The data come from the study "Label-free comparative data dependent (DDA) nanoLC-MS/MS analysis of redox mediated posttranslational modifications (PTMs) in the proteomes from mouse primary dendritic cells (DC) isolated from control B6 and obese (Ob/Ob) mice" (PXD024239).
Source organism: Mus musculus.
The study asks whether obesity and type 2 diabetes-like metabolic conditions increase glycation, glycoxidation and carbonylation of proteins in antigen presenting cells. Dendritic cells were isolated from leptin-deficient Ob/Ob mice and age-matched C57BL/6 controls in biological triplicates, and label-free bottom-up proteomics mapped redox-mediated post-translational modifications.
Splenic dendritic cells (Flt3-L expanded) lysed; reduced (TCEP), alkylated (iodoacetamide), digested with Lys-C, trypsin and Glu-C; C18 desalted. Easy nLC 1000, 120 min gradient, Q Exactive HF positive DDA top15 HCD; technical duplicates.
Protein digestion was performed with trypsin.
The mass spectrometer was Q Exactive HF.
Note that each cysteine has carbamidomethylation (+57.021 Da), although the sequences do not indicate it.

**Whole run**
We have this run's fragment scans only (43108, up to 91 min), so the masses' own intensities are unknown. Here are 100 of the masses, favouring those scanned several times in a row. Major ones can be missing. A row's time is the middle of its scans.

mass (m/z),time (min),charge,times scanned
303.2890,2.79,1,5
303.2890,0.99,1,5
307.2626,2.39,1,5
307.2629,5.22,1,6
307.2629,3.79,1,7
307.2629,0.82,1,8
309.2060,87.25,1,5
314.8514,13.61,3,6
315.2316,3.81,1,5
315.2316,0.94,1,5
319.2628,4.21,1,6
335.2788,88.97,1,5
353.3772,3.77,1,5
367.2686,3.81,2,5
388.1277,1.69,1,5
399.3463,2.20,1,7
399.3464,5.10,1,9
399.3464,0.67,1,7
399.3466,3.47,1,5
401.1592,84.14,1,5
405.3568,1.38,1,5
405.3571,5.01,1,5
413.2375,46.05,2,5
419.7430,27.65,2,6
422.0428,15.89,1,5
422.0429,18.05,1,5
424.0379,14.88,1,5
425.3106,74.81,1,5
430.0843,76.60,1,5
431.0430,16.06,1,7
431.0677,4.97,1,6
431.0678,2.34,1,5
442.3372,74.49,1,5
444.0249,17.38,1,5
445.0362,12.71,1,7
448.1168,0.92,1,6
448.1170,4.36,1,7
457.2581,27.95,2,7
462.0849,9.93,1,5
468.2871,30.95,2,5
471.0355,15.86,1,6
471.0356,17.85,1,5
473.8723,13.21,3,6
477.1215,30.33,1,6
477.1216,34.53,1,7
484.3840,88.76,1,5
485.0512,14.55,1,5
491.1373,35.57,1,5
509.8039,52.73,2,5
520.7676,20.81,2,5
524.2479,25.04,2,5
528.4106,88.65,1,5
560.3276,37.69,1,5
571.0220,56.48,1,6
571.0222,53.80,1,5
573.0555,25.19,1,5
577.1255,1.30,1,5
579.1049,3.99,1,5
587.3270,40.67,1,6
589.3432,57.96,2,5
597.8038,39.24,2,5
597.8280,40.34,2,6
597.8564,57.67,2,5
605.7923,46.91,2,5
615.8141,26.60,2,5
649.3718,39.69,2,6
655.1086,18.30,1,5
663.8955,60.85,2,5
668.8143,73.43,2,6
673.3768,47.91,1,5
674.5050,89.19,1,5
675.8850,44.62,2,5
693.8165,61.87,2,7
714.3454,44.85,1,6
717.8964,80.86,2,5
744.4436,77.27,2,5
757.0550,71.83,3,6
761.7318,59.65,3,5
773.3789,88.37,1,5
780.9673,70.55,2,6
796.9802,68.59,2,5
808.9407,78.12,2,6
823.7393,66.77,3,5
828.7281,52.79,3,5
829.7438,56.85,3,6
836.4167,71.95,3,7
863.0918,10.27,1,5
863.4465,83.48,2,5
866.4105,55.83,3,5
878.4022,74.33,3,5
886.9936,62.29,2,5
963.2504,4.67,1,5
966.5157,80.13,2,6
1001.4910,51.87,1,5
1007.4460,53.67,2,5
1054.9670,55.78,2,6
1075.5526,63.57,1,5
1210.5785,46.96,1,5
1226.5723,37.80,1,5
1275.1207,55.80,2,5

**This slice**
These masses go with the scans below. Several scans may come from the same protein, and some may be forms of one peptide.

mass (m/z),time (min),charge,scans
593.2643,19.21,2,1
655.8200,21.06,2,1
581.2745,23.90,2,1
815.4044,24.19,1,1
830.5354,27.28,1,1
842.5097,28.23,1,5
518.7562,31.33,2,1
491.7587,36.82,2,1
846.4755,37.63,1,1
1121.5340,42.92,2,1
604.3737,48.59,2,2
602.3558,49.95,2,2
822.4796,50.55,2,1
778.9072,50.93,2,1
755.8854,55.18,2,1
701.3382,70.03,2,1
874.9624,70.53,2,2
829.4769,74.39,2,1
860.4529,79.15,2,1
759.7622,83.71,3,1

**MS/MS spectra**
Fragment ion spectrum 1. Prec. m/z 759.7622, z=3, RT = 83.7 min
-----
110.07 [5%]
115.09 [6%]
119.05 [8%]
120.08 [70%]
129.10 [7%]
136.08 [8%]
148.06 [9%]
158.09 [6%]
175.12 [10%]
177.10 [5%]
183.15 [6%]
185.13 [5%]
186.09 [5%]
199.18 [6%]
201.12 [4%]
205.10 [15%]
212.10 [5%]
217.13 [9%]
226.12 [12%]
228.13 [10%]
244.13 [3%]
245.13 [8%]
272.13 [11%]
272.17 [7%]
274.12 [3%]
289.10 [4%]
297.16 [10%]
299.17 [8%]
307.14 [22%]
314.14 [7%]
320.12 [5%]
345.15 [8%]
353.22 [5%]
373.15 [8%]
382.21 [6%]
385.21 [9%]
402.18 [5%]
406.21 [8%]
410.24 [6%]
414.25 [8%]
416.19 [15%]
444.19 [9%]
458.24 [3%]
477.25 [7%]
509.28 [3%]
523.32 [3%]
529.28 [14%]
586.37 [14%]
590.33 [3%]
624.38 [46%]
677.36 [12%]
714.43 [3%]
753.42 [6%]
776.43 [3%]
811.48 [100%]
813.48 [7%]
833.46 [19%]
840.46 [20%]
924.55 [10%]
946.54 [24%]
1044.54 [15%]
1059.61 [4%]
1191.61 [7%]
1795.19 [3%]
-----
Peptide matches:
  DGVLLCQLLNNLLPQAINLR, probability 0.90
Fragment ions: 175.12 (y1) | 586.37 (y5) | 714.43 (y6) | 811.48 (y7) | 924.55 (y8) | 272.13 (b3) | 385.21 (b4) | 158.09 (y1-NH3) | 244.13 (a3) | 297.16 (internal PQA) | 299.17 (internal AIN) | 402.18 (internal LCQ) | 410.24 (internal LPQA)
Likely interfering peptide: FGANAILGVSLAVCK (2+), giving 205.10 (b2) | 307.14 (y2) | 406.21 (y3) | 477.25 (y4) | 677.36 (y6) | 776.43 (y7) | 833.46 (y8) | 946.54 (y9)

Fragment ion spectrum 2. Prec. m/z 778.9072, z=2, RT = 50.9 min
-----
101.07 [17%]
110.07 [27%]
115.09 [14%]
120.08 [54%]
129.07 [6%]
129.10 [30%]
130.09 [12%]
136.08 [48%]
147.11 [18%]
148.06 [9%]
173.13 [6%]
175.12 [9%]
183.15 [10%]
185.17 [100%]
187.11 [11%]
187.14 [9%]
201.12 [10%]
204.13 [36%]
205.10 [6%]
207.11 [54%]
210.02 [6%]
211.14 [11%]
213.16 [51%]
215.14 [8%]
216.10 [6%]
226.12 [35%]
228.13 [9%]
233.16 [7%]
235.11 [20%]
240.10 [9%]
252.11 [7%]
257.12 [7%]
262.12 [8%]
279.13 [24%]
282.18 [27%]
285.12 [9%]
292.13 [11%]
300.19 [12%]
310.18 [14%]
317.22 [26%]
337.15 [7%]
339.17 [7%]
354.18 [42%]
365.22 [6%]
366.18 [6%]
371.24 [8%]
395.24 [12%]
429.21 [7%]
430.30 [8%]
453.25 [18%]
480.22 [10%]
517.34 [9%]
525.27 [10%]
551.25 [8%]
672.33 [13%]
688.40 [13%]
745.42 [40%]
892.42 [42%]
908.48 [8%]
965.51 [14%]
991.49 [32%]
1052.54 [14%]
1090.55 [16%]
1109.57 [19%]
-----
Peptide matches:
  IPQQVVGYFNTYK, probability 0.99
Fragment ions: 147.11 (y1) | 310.18 (y2) | 525.27 (y4) | 672.33 (y5) | 892.42 (y7) | 991.49 (y8) | 1090.55 (y9) | 211.14 (b2) | 129.10 (y1-H2O) | 130.09 (y1-NH3) | 183.15 (a2) | 354.18 (internal PQQ) | 453.25 (internal PQQV) | 101.07 (Imm-Q) | 120.08 (Imm-F) | 136.08 (Imm-Y)

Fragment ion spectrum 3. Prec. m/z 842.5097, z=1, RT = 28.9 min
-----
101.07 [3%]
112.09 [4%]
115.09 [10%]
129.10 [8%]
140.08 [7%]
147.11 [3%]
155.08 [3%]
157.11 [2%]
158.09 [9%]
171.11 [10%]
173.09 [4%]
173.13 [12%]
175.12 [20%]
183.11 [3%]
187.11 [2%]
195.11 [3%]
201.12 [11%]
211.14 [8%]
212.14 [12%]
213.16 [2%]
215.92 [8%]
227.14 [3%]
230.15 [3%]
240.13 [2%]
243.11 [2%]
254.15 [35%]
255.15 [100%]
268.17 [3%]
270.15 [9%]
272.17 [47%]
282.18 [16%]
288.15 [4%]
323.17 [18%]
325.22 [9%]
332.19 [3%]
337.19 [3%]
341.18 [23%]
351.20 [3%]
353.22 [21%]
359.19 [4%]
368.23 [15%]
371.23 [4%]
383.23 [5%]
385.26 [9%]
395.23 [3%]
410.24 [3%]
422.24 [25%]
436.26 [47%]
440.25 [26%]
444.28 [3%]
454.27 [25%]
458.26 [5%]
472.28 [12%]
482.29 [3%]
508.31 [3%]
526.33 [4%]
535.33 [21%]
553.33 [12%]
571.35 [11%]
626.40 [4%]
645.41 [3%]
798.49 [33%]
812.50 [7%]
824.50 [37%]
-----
Peptide matches:
  VATVSLPR, probability 0.98
Fragment ions: 175.12 (y1) | 272.17 (y2) | 385.26 (y3) | 472.28 (y4) | 171.11 (b2) | 371.23 (b4) | 458.26 (b5) | 571.35 (b6) | 157.11 (y1-H2O) | 353.22 (b4-H2O) | 440.25 (b5-H2O) | 553.33 (b6-H2O) | 824.50 (prec-H2O) | 270.15 (internal TVS-H2O) | 288.15 (internal TVS) | 359.19 (internal ATVS) | 112.09 (Imm-R-NH3)

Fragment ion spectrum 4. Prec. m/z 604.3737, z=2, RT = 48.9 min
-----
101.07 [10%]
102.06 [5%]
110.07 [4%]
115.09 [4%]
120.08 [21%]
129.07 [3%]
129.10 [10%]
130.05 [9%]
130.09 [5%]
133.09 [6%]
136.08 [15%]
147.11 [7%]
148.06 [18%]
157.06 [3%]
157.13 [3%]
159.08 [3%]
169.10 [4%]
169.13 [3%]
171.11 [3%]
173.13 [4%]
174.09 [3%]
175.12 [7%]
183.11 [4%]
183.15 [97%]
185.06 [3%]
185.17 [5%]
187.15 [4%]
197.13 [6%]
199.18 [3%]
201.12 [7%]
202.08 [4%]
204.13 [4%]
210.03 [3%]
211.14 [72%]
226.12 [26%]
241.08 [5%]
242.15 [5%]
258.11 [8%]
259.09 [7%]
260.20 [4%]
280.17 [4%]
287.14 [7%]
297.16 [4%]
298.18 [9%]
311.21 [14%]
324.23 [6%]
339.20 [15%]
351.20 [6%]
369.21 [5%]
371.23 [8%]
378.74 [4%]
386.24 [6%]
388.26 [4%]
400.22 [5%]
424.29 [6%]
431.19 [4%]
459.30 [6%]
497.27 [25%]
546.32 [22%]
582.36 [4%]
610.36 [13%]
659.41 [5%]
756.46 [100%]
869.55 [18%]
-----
Peptide matches:
  GAPIIPISAQLK, probability 0.99
Fragment ions: 147.11 (y1) | 260.20 (y2) | 388.26 (y3) | 459.30 (y4) | 546.32 (y5) | 659.41 (y6) | 756.46 (y7) | 378.74 (y7^2) | 869.55 (y8) | 129.07 (b2) | 226.12 (b3) | 339.20 (b4) | 129.10 (y1-H2O) | 130.09 (y1-NH3) | 371.23 (y3-NH3) | 101.07 (a2) | 311.21 (a4) | 280.17 (internal PIS-H2O) | 287.14 (internal SAQ) | 298.18 (internal PIS) | 324.23 (internal PII) | 369.21 (internal PISA) | 400.22 (internal ISAQ) | 497.27 (internal PISAQ) | 610.36 (internal PISAQL)

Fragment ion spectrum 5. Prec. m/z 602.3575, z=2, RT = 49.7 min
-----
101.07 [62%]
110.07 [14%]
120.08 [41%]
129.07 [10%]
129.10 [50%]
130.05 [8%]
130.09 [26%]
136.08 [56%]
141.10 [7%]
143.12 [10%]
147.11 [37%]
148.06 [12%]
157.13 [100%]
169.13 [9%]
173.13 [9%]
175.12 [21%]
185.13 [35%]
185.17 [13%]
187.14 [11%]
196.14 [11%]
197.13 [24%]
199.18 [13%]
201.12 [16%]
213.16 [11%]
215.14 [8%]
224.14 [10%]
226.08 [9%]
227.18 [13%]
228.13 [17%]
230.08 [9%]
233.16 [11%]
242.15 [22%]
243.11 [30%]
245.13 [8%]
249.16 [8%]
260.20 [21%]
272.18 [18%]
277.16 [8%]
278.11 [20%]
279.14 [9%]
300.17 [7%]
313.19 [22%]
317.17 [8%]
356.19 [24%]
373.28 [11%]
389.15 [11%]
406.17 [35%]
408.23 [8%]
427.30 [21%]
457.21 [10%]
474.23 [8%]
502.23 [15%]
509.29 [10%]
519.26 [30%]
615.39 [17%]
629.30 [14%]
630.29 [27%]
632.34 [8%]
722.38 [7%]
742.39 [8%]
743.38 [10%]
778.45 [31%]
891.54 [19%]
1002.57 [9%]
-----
Peptide matches:
  ALQLYNQIIK, probability 0.99
Fragment ions: 147.11 (y1) | 260.20 (y2) | 373.28 (y3) | 778.45 (y6) | 891.54 (y7) | 185.13 (b2) | 313.19 (b3) | 129.10 (y1-H2O) | 130.09 (y1-NH3) | 1002.57 (y8-NH3) | 157.13 (a2) | 356.19 (internal NQI) | 406.17 (internal YNQ) | 519.26 (internal QLYN) | 101.07 (Imm-Q) | 136.08 (Imm-Y)

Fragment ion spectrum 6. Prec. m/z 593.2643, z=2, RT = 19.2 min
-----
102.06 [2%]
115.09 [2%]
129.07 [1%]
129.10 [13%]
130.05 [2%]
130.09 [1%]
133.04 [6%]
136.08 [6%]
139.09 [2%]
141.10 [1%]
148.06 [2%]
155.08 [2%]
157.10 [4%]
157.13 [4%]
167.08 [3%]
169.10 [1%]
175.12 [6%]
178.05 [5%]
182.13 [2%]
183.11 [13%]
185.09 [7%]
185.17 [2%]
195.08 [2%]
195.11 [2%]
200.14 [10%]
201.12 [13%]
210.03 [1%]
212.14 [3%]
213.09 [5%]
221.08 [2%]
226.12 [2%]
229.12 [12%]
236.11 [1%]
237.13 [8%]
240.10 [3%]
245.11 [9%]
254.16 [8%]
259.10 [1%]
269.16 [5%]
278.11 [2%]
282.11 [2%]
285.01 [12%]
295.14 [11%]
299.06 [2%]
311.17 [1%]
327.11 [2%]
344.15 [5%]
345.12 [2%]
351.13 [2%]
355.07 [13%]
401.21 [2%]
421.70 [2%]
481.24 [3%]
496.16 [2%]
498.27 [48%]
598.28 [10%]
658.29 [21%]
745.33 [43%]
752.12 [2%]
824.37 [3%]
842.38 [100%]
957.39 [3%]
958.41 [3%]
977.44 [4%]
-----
Peptide matches:
  LDDPSCPRPE, probability 0.99
Fragment ions: 148.06 (y1) | 245.11 (y2) | 401.21 (y3) | 498.27 (y4) | 658.29 (y5) | 745.33 (y6) | 842.38 (y7) | 421.70 (y7^2) | 229.12 (b2) | 344.15 (b3) | 130.05 (y1-H2O) | 481.24 (y4-NH3) | 824.37 (y7-H2O) | 201.12 (a2) | 157.10 (internal PS-CO) | 167.08 (internal PS-H2O) | 185.09 (internal PS) | 213.09 (internal DP) | 254.16 (internal PR) | 327.11 (internal PSC-H2O) | 345.12 (internal PSC) | 102.06 (Imm-E) | 133.04 (Imm-C(cam))

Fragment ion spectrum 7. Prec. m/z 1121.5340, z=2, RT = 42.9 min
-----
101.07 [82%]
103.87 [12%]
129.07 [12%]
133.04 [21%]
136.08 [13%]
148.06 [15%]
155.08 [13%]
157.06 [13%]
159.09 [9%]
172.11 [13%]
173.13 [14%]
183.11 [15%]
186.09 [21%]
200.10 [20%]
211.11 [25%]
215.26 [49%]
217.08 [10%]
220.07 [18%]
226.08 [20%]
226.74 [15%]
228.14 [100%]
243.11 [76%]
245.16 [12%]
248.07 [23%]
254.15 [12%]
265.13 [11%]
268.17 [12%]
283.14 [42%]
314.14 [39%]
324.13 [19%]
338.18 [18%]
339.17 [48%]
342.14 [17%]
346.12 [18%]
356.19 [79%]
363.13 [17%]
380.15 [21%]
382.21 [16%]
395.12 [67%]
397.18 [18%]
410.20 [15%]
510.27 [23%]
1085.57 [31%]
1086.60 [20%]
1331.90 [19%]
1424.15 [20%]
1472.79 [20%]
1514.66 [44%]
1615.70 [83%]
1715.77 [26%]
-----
Peptide matches:
  LNQATVTSNRPGLFYGQCSE, probability 0.90
Fragment ions: 148.06 (y1) | 395.12 (y3) | 1514.66 (y13) | 1615.70 (y14) | 228.14 (b2) | 356.19 (b3) | 1085.57 (b10) | 217.08 (y2-H2O) | 211.11 (b2-NH3) | 338.18 (b3-H2O) | 339.17 (b3-NH3) | 410.20 (b4-NH3) | 510.27 (b5-H2O) | 155.08 (internal PG) | 172.11 (internal QA-CO) | 186.09 (internal GQ) | 200.10 (internal QA) | 220.07 (internal CS-CO) | 243.11 (internal NQ) | 248.07 (internal CS) | 314.14 (internal NQA) | 346.12 (internal GQC) | 101.07 (Imm-Q) | 133.04 (Imm-C(cam)) | 136.08 (Imm-Y)

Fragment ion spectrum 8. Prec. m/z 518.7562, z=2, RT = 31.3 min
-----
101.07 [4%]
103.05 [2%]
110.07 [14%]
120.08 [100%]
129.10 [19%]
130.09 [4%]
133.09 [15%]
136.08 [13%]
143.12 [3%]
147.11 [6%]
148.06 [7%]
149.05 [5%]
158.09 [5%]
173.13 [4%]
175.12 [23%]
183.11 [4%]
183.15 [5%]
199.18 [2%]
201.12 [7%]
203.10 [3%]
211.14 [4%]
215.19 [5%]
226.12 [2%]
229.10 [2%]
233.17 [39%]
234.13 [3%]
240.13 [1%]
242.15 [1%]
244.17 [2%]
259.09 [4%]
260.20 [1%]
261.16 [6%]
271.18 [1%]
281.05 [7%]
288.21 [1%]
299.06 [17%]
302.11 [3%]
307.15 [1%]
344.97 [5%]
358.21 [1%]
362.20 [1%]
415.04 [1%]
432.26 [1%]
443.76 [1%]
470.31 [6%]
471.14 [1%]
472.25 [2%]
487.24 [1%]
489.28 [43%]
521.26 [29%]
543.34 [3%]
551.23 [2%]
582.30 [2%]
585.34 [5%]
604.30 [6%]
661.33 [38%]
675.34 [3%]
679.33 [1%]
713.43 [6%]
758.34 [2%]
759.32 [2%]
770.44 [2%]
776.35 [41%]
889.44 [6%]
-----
Peptide matches:
  FLDGDGGSLR, probability 0.99
Fragment ions: 175.12 (y1) | 288.21 (y2) | 432.26 (y4) | 489.28 (y5) | 604.30 (y6) | 661.33 (y7) | 776.35 (y8) | 889.44 (y9) | 261.16 (b2) | 158.09 (y1-NH3) | 271.18 (y2-NH3) | 358.21 (y3-NH3) | 472.25 (y5-NH3) | 758.34 (y8-H2O) | 759.32 (y8-NH3) | 233.17 (a2) | 173.13 (internal SL-CO) | 183.11 (internal SL-H2O) | 201.12 (internal SL) | 120.08 (Imm-F)

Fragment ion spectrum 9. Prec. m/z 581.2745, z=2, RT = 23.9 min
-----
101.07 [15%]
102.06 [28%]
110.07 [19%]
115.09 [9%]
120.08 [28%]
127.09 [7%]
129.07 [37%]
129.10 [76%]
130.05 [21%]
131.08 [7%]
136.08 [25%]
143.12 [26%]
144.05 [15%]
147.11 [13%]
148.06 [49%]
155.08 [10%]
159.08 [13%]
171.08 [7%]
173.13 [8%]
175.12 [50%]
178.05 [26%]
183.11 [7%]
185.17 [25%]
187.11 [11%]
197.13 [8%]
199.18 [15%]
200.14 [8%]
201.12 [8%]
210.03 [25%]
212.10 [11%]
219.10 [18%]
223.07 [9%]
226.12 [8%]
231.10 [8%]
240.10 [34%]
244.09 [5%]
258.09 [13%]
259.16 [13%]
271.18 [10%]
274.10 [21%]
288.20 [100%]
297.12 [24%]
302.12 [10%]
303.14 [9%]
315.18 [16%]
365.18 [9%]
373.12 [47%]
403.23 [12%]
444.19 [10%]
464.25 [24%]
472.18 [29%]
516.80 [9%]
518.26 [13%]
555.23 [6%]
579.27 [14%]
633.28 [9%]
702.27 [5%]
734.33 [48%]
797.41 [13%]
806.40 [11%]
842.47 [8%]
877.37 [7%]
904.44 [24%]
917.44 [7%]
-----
Peptide matches:
  EQGITDDDLR, probability 0.99
Fragment ions: 175.12 (y1) | 288.20 (y2) | 403.23 (y3) | 518.26 (y4) | 633.28 (y5) | 734.33 (y6) | 904.44 (y8) | 271.18 (y2-NH3) | 240.10 (b2-H2O) | 297.12 (b3-H2O) | 102.06 (a1) | 101.07 (Imm-Q)

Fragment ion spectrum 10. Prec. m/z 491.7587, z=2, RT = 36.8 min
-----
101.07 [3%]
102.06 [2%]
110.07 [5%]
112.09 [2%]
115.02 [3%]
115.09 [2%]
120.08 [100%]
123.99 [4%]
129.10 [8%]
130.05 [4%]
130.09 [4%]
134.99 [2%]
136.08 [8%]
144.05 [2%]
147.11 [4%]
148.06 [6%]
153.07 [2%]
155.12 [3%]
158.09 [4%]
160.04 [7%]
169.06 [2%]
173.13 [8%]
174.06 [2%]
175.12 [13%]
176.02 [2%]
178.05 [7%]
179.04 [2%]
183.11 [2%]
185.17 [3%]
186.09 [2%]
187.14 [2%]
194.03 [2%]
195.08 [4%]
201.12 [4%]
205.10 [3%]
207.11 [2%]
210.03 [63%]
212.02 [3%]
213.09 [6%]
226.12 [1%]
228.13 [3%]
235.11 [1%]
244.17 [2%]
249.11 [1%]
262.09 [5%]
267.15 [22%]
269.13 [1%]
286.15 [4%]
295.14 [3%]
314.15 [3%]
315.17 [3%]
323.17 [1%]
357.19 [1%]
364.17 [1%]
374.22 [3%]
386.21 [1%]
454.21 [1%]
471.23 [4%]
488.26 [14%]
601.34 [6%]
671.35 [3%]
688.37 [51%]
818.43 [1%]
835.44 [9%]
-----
Peptide matches:
  FFSINAQR, probability 0.99
Fragment ions: 175.12 (y1) | 374.22 (y3) | 488.26 (y4) | 601.34 (y5) | 688.37 (y6) | 835.44 (y7) | 295.14 (b2) | 158.09 (y1-NH3) | 286.15 (y2-NH3) | 357.19 (y3-NH3) | 471.23 (y4-NH3) | 671.35 (y6-NH3) | 818.43 (y7-NH3) | 364.17 (b3-H2O) | 267.15 (a2) | 173.13 (internal SI-CO) | 183.11 (internal SI-H2O) | 186.09 (internal NA) | 201.12 (internal SI) | 207.11 (internal FS-CO) | 228.13 (internal IN) | 235.11 (internal FS) | 314.15 (internal NAQ) | 315.17 (internal SIN) | 386.21 (internal SINA) | 101.07 (Imm-Q) | 112.09 (Imm-R-NH3) | 120.08 (Imm-F)

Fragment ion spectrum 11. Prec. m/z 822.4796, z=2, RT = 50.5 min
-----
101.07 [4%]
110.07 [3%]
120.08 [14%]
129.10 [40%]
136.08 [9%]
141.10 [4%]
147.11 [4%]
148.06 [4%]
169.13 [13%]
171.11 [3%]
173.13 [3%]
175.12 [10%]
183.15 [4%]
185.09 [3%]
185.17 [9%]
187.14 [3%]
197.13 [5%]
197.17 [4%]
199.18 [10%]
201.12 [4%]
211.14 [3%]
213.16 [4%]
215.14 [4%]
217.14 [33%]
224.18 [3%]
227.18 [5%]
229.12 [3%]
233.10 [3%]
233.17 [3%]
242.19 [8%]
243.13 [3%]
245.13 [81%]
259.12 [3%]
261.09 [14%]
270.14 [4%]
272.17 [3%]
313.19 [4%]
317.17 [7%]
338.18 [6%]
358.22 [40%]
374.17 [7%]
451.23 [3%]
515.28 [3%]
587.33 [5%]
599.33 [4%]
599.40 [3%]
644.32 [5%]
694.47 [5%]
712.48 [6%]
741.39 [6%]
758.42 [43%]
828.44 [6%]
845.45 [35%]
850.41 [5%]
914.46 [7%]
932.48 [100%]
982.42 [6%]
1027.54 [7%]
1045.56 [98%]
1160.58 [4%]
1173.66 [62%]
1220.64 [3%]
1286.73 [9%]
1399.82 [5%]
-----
Peptide matches:
  IMLIKLSSPATLNSR, probability 0.99
Fragment ions: 175.12 (y1) | 758.42 (y7) | 845.45 (y8) | 932.48 (y9) | 1045.56 (y10) | 1173.66 (y11) | 587.33 (y11^2) | 1399.82 (y13) | 245.13 (b2) | 358.22 (b3) | 599.40 (b5) | 712.48 (b6) | 741.39 (y7-NH3) | 914.46 (y9-H2O) | 1027.54 (y10-H2O) | 694.47 (b6-H2O) | 217.14 (a2) | 173.13 (internal LS-CO) | 185.09 (internal SP) | 187.14 (internal TL-CO) | 197.13 (internal TL-H2O) | 199.18 (internal LI-CO) | 201.12 (internal LS) | 215.14 (internal TL) | 227.18 (internal LI) | 242.19 (internal IK) | 270.14 (internal PAT)

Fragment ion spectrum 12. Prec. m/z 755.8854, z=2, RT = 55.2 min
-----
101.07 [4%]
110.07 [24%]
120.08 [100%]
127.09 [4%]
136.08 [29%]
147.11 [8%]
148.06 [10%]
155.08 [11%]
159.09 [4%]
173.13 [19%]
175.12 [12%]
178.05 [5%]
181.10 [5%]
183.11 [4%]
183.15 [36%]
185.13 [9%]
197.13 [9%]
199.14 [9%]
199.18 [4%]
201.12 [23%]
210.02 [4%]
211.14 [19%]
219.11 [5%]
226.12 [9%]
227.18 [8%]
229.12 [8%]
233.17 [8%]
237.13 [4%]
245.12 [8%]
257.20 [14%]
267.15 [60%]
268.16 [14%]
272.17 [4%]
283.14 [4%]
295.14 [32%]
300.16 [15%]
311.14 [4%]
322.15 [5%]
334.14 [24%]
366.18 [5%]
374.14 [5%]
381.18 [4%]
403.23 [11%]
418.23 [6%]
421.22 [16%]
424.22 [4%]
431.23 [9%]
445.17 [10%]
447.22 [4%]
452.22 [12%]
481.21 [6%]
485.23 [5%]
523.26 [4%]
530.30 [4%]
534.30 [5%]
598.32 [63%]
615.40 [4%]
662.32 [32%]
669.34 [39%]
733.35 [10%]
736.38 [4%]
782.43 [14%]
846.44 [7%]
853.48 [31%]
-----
Peptide matches:
  FFADIALAPM(ox)EAAK, probability 0.99
Fragment ions: 147.11 (y1) | 418.23 (y4) | 662.32 (y6) | 733.35 (y7) | 846.44 (y8) | 295.14 (b2) | 366.18 (b3) | 481.21 (b4) | 201.12 (y2-NH3) | 598.32 (y6-CH4SO) | 853.48 (y9-CH4SO) | 267.15 (a2) | 300.16 (internal ADI) | 334.14 (internal FAD) | 374.14 (internal PM(ox)E) | 445.17 (internal APM(ox)E) | 120.08 (Imm-F)

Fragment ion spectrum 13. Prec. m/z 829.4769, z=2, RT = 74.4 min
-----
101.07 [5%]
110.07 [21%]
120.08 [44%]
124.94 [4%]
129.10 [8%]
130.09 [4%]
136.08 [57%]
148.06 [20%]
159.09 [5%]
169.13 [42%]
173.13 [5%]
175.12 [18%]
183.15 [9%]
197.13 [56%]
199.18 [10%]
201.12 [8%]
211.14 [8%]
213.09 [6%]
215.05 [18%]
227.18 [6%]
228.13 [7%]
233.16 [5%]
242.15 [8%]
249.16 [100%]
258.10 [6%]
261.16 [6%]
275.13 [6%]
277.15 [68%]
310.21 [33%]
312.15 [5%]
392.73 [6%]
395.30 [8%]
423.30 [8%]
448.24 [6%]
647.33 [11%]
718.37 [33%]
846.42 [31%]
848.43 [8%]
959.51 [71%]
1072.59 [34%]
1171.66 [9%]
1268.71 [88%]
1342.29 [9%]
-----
Peptide matches:
  YLLPVLIQAAQLCR, probability 0.99
Fragment ions: 175.12 (y1) | 448.24 (y3) | 647.33 (y5) | 718.37 (y6) | 846.42 (y7) | 959.51 (y8) | 1072.59 (y9) | 1171.66 (y10) | 1268.71 (y11) | 277.15 (b2) | 249.16 (a2) | 169.13 (internal PV-CO) | 183.15 (internal LP-CO) | 197.13 (internal PV) | 199.18 (internal LL-CO) | 211.14 (internal LP) | 227.18 (internal LL) | 242.15 (internal IQ) | 310.21 (internal LPV) | 423.30 (internal LLPV) | 101.07 (Imm-Q) | 136.08 (Imm-Y)

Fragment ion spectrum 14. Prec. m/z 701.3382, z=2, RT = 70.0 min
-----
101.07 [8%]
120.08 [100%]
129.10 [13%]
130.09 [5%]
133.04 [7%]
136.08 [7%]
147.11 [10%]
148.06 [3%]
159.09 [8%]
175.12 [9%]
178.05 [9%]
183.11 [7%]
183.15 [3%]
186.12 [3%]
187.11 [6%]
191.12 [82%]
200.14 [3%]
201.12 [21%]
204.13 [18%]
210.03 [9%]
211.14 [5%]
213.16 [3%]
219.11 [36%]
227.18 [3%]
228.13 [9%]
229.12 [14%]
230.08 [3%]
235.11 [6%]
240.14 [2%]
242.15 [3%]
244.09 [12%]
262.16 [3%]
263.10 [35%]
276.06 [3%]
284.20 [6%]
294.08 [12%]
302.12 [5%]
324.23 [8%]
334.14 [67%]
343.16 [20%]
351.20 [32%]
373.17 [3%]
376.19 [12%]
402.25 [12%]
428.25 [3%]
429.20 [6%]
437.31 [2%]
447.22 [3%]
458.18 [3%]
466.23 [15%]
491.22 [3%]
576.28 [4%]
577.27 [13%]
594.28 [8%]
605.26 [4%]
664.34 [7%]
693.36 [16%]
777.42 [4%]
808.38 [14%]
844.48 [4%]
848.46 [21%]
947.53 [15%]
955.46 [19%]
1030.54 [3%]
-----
Peptide matches:
  AFDLFDVQDFGK, probability 0.99
Fragment ions: 147.11 (y1) | 204.13 (y2) | 351.20 (y3) | 466.23 (y4) | 693.36 (y6) | 955.46 (y8) | 219.11 (b2) | 334.14 (b3) | 447.22 (b4) | 808.38 (b7) | 129.10 (y1-H2O) | 130.09 (y1-NH3) | 186.12 (y2-H2O) | 187.11 (y2-NH3) | 577.27 (y5-NH3) | 576.28 (b5-H2O) | 191.12 (a2) | 200.14 (internal VQ-CO) | 201.12 (internal DL-CO) | 228.13 (internal VQ) | 229.12 (internal DL) | 235.11 (internal FD-CO) | 244.09 (internal QD) | 263.10 (internal FD) | 343.16 (internal DVQ) | 376.19 (internal FDL) | 491.22 (internal DLFD) | 101.07 (Imm-Q) | 120.08 (Imm-F)

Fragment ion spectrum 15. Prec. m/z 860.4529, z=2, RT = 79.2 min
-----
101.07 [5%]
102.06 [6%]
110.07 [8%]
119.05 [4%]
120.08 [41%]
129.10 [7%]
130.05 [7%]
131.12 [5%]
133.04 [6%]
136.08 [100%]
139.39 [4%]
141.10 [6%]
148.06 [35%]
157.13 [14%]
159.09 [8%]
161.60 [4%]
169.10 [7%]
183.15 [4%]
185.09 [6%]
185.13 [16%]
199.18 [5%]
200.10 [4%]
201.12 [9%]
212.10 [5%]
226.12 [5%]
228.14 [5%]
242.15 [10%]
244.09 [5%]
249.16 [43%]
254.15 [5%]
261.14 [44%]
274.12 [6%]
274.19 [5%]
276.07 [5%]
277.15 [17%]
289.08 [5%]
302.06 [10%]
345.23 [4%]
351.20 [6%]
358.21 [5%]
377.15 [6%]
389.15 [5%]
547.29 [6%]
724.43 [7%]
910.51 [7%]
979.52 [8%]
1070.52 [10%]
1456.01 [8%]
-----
Peptide matches:
  AILQAGGLADCLLYLE, probability 0.90
Fragment ions: 148.06 (y1) | 261.14 (y2) | 185.13 (b2) | 724.43 (b8) | 910.51 (b10) | 1070.52 (b11) | 130.05 (y1-H2O) | 157.13 (a2) | 200.10 (internal QA) | 228.14 (internal GGL) | 242.15 (internal LQ) | 249.16 (internal LY-CO) | 274.12 (internal CL) | 276.07 (internal DC) | 277.15 (internal LY) | 389.15 (internal DCL) | 101.07 (Imm-Q) | 102.06 (Imm-E) | 133.04 (Imm-C(cam)) | 136.08 (Imm-Y)

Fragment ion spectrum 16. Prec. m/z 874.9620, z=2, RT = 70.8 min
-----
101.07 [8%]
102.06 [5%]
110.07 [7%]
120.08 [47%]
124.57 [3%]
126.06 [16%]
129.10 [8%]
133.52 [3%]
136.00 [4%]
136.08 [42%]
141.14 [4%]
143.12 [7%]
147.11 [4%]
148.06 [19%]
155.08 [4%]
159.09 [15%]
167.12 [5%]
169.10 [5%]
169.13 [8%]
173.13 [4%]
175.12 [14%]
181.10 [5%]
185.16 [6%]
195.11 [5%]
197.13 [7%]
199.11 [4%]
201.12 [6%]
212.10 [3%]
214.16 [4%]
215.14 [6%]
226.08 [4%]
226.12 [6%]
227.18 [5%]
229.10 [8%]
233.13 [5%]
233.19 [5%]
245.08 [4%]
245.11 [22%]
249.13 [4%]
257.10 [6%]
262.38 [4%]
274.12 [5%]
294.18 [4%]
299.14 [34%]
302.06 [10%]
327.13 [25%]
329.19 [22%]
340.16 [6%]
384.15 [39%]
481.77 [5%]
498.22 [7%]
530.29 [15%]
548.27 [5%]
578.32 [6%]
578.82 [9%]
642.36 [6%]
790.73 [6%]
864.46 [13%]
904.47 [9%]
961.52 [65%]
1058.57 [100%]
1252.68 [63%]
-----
Peptide matches:
  YYGIPPPPGAFGPFLR, probability 0.99
Fragment ions: 175.12 (y1) | 864.46 (y8) | 961.52 (y9) | 1058.57 (y10) | 578.32 (y11^2) | 1252.68 (y12) | 327.13 (b2) | 384.15 (b3) | 299.14 (a2) | 155.08 (internal PG) | 167.12 (internal PP-CO) | 195.11 (internal PP) | 226.12 (internal PGA) | 120.08 (Imm-F) | 136.08 (Imm-Y)

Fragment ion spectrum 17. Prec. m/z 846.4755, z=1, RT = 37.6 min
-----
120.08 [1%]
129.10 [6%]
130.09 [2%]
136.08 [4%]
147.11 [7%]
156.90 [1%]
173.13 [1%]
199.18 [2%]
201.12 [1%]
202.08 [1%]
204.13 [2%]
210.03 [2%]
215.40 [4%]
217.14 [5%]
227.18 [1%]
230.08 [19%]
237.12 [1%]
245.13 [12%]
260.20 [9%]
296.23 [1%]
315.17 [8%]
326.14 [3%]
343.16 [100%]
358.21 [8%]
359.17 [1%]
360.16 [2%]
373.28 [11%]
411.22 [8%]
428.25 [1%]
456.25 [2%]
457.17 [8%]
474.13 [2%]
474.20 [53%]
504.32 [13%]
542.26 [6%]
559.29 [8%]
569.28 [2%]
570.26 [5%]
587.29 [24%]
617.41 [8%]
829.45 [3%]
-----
Peptide matches:
  NDIMLIK, probability 0.98
Fragment ions: 147.11 (y1) | 260.20 (y2) | 373.28 (y3) | 504.32 (y4) | 617.41 (y5) | 230.08 (b2) | 343.16 (b3) | 474.20 (b4) | 587.29 (b5) | 129.10 (y1-H2O) | 457.17 (b4-NH3) | 569.28 (b5-H2O) | 570.26 (b5-NH3) | 202.08 (a2) | 315.17 (a3) | 559.29 (a5) | 829.45 (prec-NH3) | 199.18 (internal LI-CO) | 217.14 (internal IM-CO) | 227.18 (internal LI) | 245.13 (internal IM) | 358.21 (internal IML) | 360.16 (internal DIM)

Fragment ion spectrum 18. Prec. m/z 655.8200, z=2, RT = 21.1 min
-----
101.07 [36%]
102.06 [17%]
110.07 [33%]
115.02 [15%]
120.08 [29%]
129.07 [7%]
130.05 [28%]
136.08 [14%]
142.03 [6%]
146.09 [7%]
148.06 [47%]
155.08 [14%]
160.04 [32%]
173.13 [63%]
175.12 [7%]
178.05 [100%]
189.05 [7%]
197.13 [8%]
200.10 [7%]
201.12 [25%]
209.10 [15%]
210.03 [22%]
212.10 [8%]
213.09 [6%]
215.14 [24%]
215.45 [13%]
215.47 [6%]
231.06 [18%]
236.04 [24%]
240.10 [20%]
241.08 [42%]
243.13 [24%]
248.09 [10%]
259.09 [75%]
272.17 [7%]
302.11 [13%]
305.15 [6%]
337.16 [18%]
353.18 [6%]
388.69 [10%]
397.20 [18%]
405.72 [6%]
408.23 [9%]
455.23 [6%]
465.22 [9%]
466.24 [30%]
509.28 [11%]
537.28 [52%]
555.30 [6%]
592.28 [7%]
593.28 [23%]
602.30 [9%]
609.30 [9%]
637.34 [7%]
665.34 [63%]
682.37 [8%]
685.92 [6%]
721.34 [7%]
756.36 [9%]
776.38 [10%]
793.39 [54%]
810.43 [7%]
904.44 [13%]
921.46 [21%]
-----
Peptide matches:
  SLQHAQQQLEE, probability 0.99
Fragment ions: 148.06 (y1) | 201.12 (b2) | 466.24 (b4) | 537.28 (b5) | 665.34 (b6) | 793.39 (b7) | 397.20 (b7^2) | 921.46 (b8) | 130.05 (y1-H2O) | 259.09 (y2-H2O) | 388.69 (b7-NH3^2) | 173.13 (a2) | 509.28 (a5) | 200.10 (internal AQ) | 209.10 (internal HA) | 215.14 (internal LE-CO) | 243.13 (internal LE) | 465.22 (internal QHAQ) | 101.07 (Imm-Q) | 102.06 (Imm-E) | 110.07 (Imm-H)

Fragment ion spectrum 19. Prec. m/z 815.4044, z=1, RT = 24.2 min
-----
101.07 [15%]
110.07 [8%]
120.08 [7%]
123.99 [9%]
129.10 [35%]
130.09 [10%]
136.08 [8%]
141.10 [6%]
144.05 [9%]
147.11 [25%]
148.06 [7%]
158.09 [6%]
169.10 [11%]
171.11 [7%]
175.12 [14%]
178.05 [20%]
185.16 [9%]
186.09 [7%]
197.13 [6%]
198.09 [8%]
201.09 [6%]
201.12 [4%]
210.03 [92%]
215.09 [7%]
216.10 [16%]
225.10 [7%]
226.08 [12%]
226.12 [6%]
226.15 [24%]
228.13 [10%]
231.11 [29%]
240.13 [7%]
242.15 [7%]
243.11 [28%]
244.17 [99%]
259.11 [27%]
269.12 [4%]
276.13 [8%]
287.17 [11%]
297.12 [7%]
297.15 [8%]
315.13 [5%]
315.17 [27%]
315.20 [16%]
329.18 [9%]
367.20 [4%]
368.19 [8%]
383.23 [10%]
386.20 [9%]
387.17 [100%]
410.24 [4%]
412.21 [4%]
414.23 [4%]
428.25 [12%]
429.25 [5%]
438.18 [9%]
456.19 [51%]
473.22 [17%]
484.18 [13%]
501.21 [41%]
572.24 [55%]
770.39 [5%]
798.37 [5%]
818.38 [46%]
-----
Peptide matches:
  (pyro)-QFQNAPK, probability 0.99
Fragment ions: 147.11 (y1) | 244.17 (y2) | 315.20 (y3) | 429.25 (y4) | 259.11 (b2) | 387.17 (b3) | 501.21 (b4) | 572.24 (b5) | 129.10 (y1-H2O) | 226.15 (y2-H2O) | 484.18 (b4-NH3) | 231.11 (a2) | 473.22 (a4) | 798.37 (prec-NH3) | 101.07 (Imm-Q) | 120.08 (Imm-F)

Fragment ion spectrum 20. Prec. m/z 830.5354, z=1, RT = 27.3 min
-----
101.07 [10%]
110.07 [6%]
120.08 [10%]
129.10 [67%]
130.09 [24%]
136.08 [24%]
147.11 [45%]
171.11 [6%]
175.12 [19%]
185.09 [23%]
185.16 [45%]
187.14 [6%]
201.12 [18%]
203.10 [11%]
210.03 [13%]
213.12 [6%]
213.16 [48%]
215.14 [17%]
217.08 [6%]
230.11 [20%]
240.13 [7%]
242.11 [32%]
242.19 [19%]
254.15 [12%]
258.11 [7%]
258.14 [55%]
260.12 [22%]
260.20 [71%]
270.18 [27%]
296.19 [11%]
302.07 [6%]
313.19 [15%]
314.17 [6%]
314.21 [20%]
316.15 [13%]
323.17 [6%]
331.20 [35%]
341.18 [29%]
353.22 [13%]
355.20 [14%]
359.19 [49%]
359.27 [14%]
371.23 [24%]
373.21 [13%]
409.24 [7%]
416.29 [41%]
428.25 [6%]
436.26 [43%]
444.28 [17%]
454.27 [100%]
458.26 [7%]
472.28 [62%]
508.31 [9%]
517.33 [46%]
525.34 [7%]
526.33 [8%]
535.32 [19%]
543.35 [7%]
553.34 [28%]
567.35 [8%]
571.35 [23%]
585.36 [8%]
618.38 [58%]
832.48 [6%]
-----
Peptide matches:
  LVTTGVLK, probability 0.99
Fragment ions: 147.11 (y1) | 260.20 (y2) | 359.27 (y3) | 416.29 (y4) | 517.33 (y5) | 618.38 (y6) | 213.16 (b2) | 314.21 (b3) | 472.28 (b5) | 571.35 (b6) | 129.10 (y1-H2O) | 242.19 (y2-H2O) | 454.27 (b5-H2O) | 553.34 (b6-H2O) | 185.16 (a2) | 444.28 (a5) | 543.35 (a6) | 185.09 (internal TT-H2O) | 201.12 (internal VT) | 203.10 (internal TT) | 240.13 (internal TGV-H2O) | 242.11 (internal TTG-H2O) | 258.14 (internal TGV) | 260.12 (internal TTG) | 270.18 (internal GVL) | 359.19 (internal VTTG) | 371.23 (internal TGVL)

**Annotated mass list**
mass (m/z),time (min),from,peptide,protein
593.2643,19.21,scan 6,LDDPSCPRPE,Eif2s3x
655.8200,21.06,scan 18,SLQHAQQQLEE,Def6
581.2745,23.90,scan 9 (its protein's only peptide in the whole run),EQGITDDDLR,Tut4 (rests on one peptide)
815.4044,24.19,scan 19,(pyro)-QFQNAPK,Cpne3
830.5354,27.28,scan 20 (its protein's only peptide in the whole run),LVTTGVLK,H1-0 (rests on one peptide)
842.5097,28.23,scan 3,VATVSLPR,"Trypsin (P00761) of Sus scrofa, a contaminant"
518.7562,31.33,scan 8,FLDGDGGSLR,Cpne3
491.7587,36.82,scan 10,FFSINAQR,Trip12
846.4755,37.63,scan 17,NDIMLIK,"Trypsin (P00761) of Sus scrofa (or a close relative), a contaminant"
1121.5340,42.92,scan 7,LNQATVTSNRPGLFYGQCSE,Mtco2
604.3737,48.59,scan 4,GAPIIPISAQLK,Eif2s3x (or a close relative)
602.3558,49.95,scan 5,ALQLYNQIIK,Srp72
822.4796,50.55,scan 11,IMLIKLSSPATLNSR,"Trypsin (P00761) of Sus scrofa, a contaminant"
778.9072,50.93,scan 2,IPQQVVGYFNTYK,Cpne3
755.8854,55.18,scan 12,FFADIALAPM(ox)EAAK,Slc25a3
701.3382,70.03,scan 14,AFDLFDVQDFGK,Vav1
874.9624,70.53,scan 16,YYGIPPPPGAFGPFLR,Vav1
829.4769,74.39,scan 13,YLLPVLIQAAQLCR,Srp72
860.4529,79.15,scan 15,AILQAGGLADCLLYLE,Trip12
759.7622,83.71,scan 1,DGVLLCQLLNNLLPQAINLR,Vav1

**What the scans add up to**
- Scans 1, 14 and 16: 3 peptides of Proto-oncogene vav (Vav1, P27870). These scans cover residues 39-58, 96-107 and 603-618 of its 845 residues.
- Scans 2, 8 and 19: 3 peptides of Copine-3 (Cpne3, Q8BT60). These scans cover residues 466-475, 494-500 and 511-523 of its 533 residues.
- Scans 3, 11 and 17: 3 peptides of Trypsin (P00761, Sus scrofa), a common contaminant. These scans cover residues 91-115 of its 231 residues. 1 of the peptides could also come from a close relative.
- Scans 4 and 6: 2 peptides of Eukaryotic translation initiation factor 2 subunit 3, X-linked (Eif2s3x, Q9Z0N1). These scans cover residues 91-100 and 218-229 of its 472 residues. 1 of the peptides could also come from a close relative.
- Scans 5 and 13: 2 peptides of Signal recognition particle subunit SRP72 (Srp72, F8VQC1). These scans cover residues 245-254 and 337-350 of its 671 residues.
- Scans 10 and 15: 2 peptides of E3 ubiquitin-protein ligase TRIP12 (Trip12, G5E870). These scans cover residues 562-585 of its 2025 residues.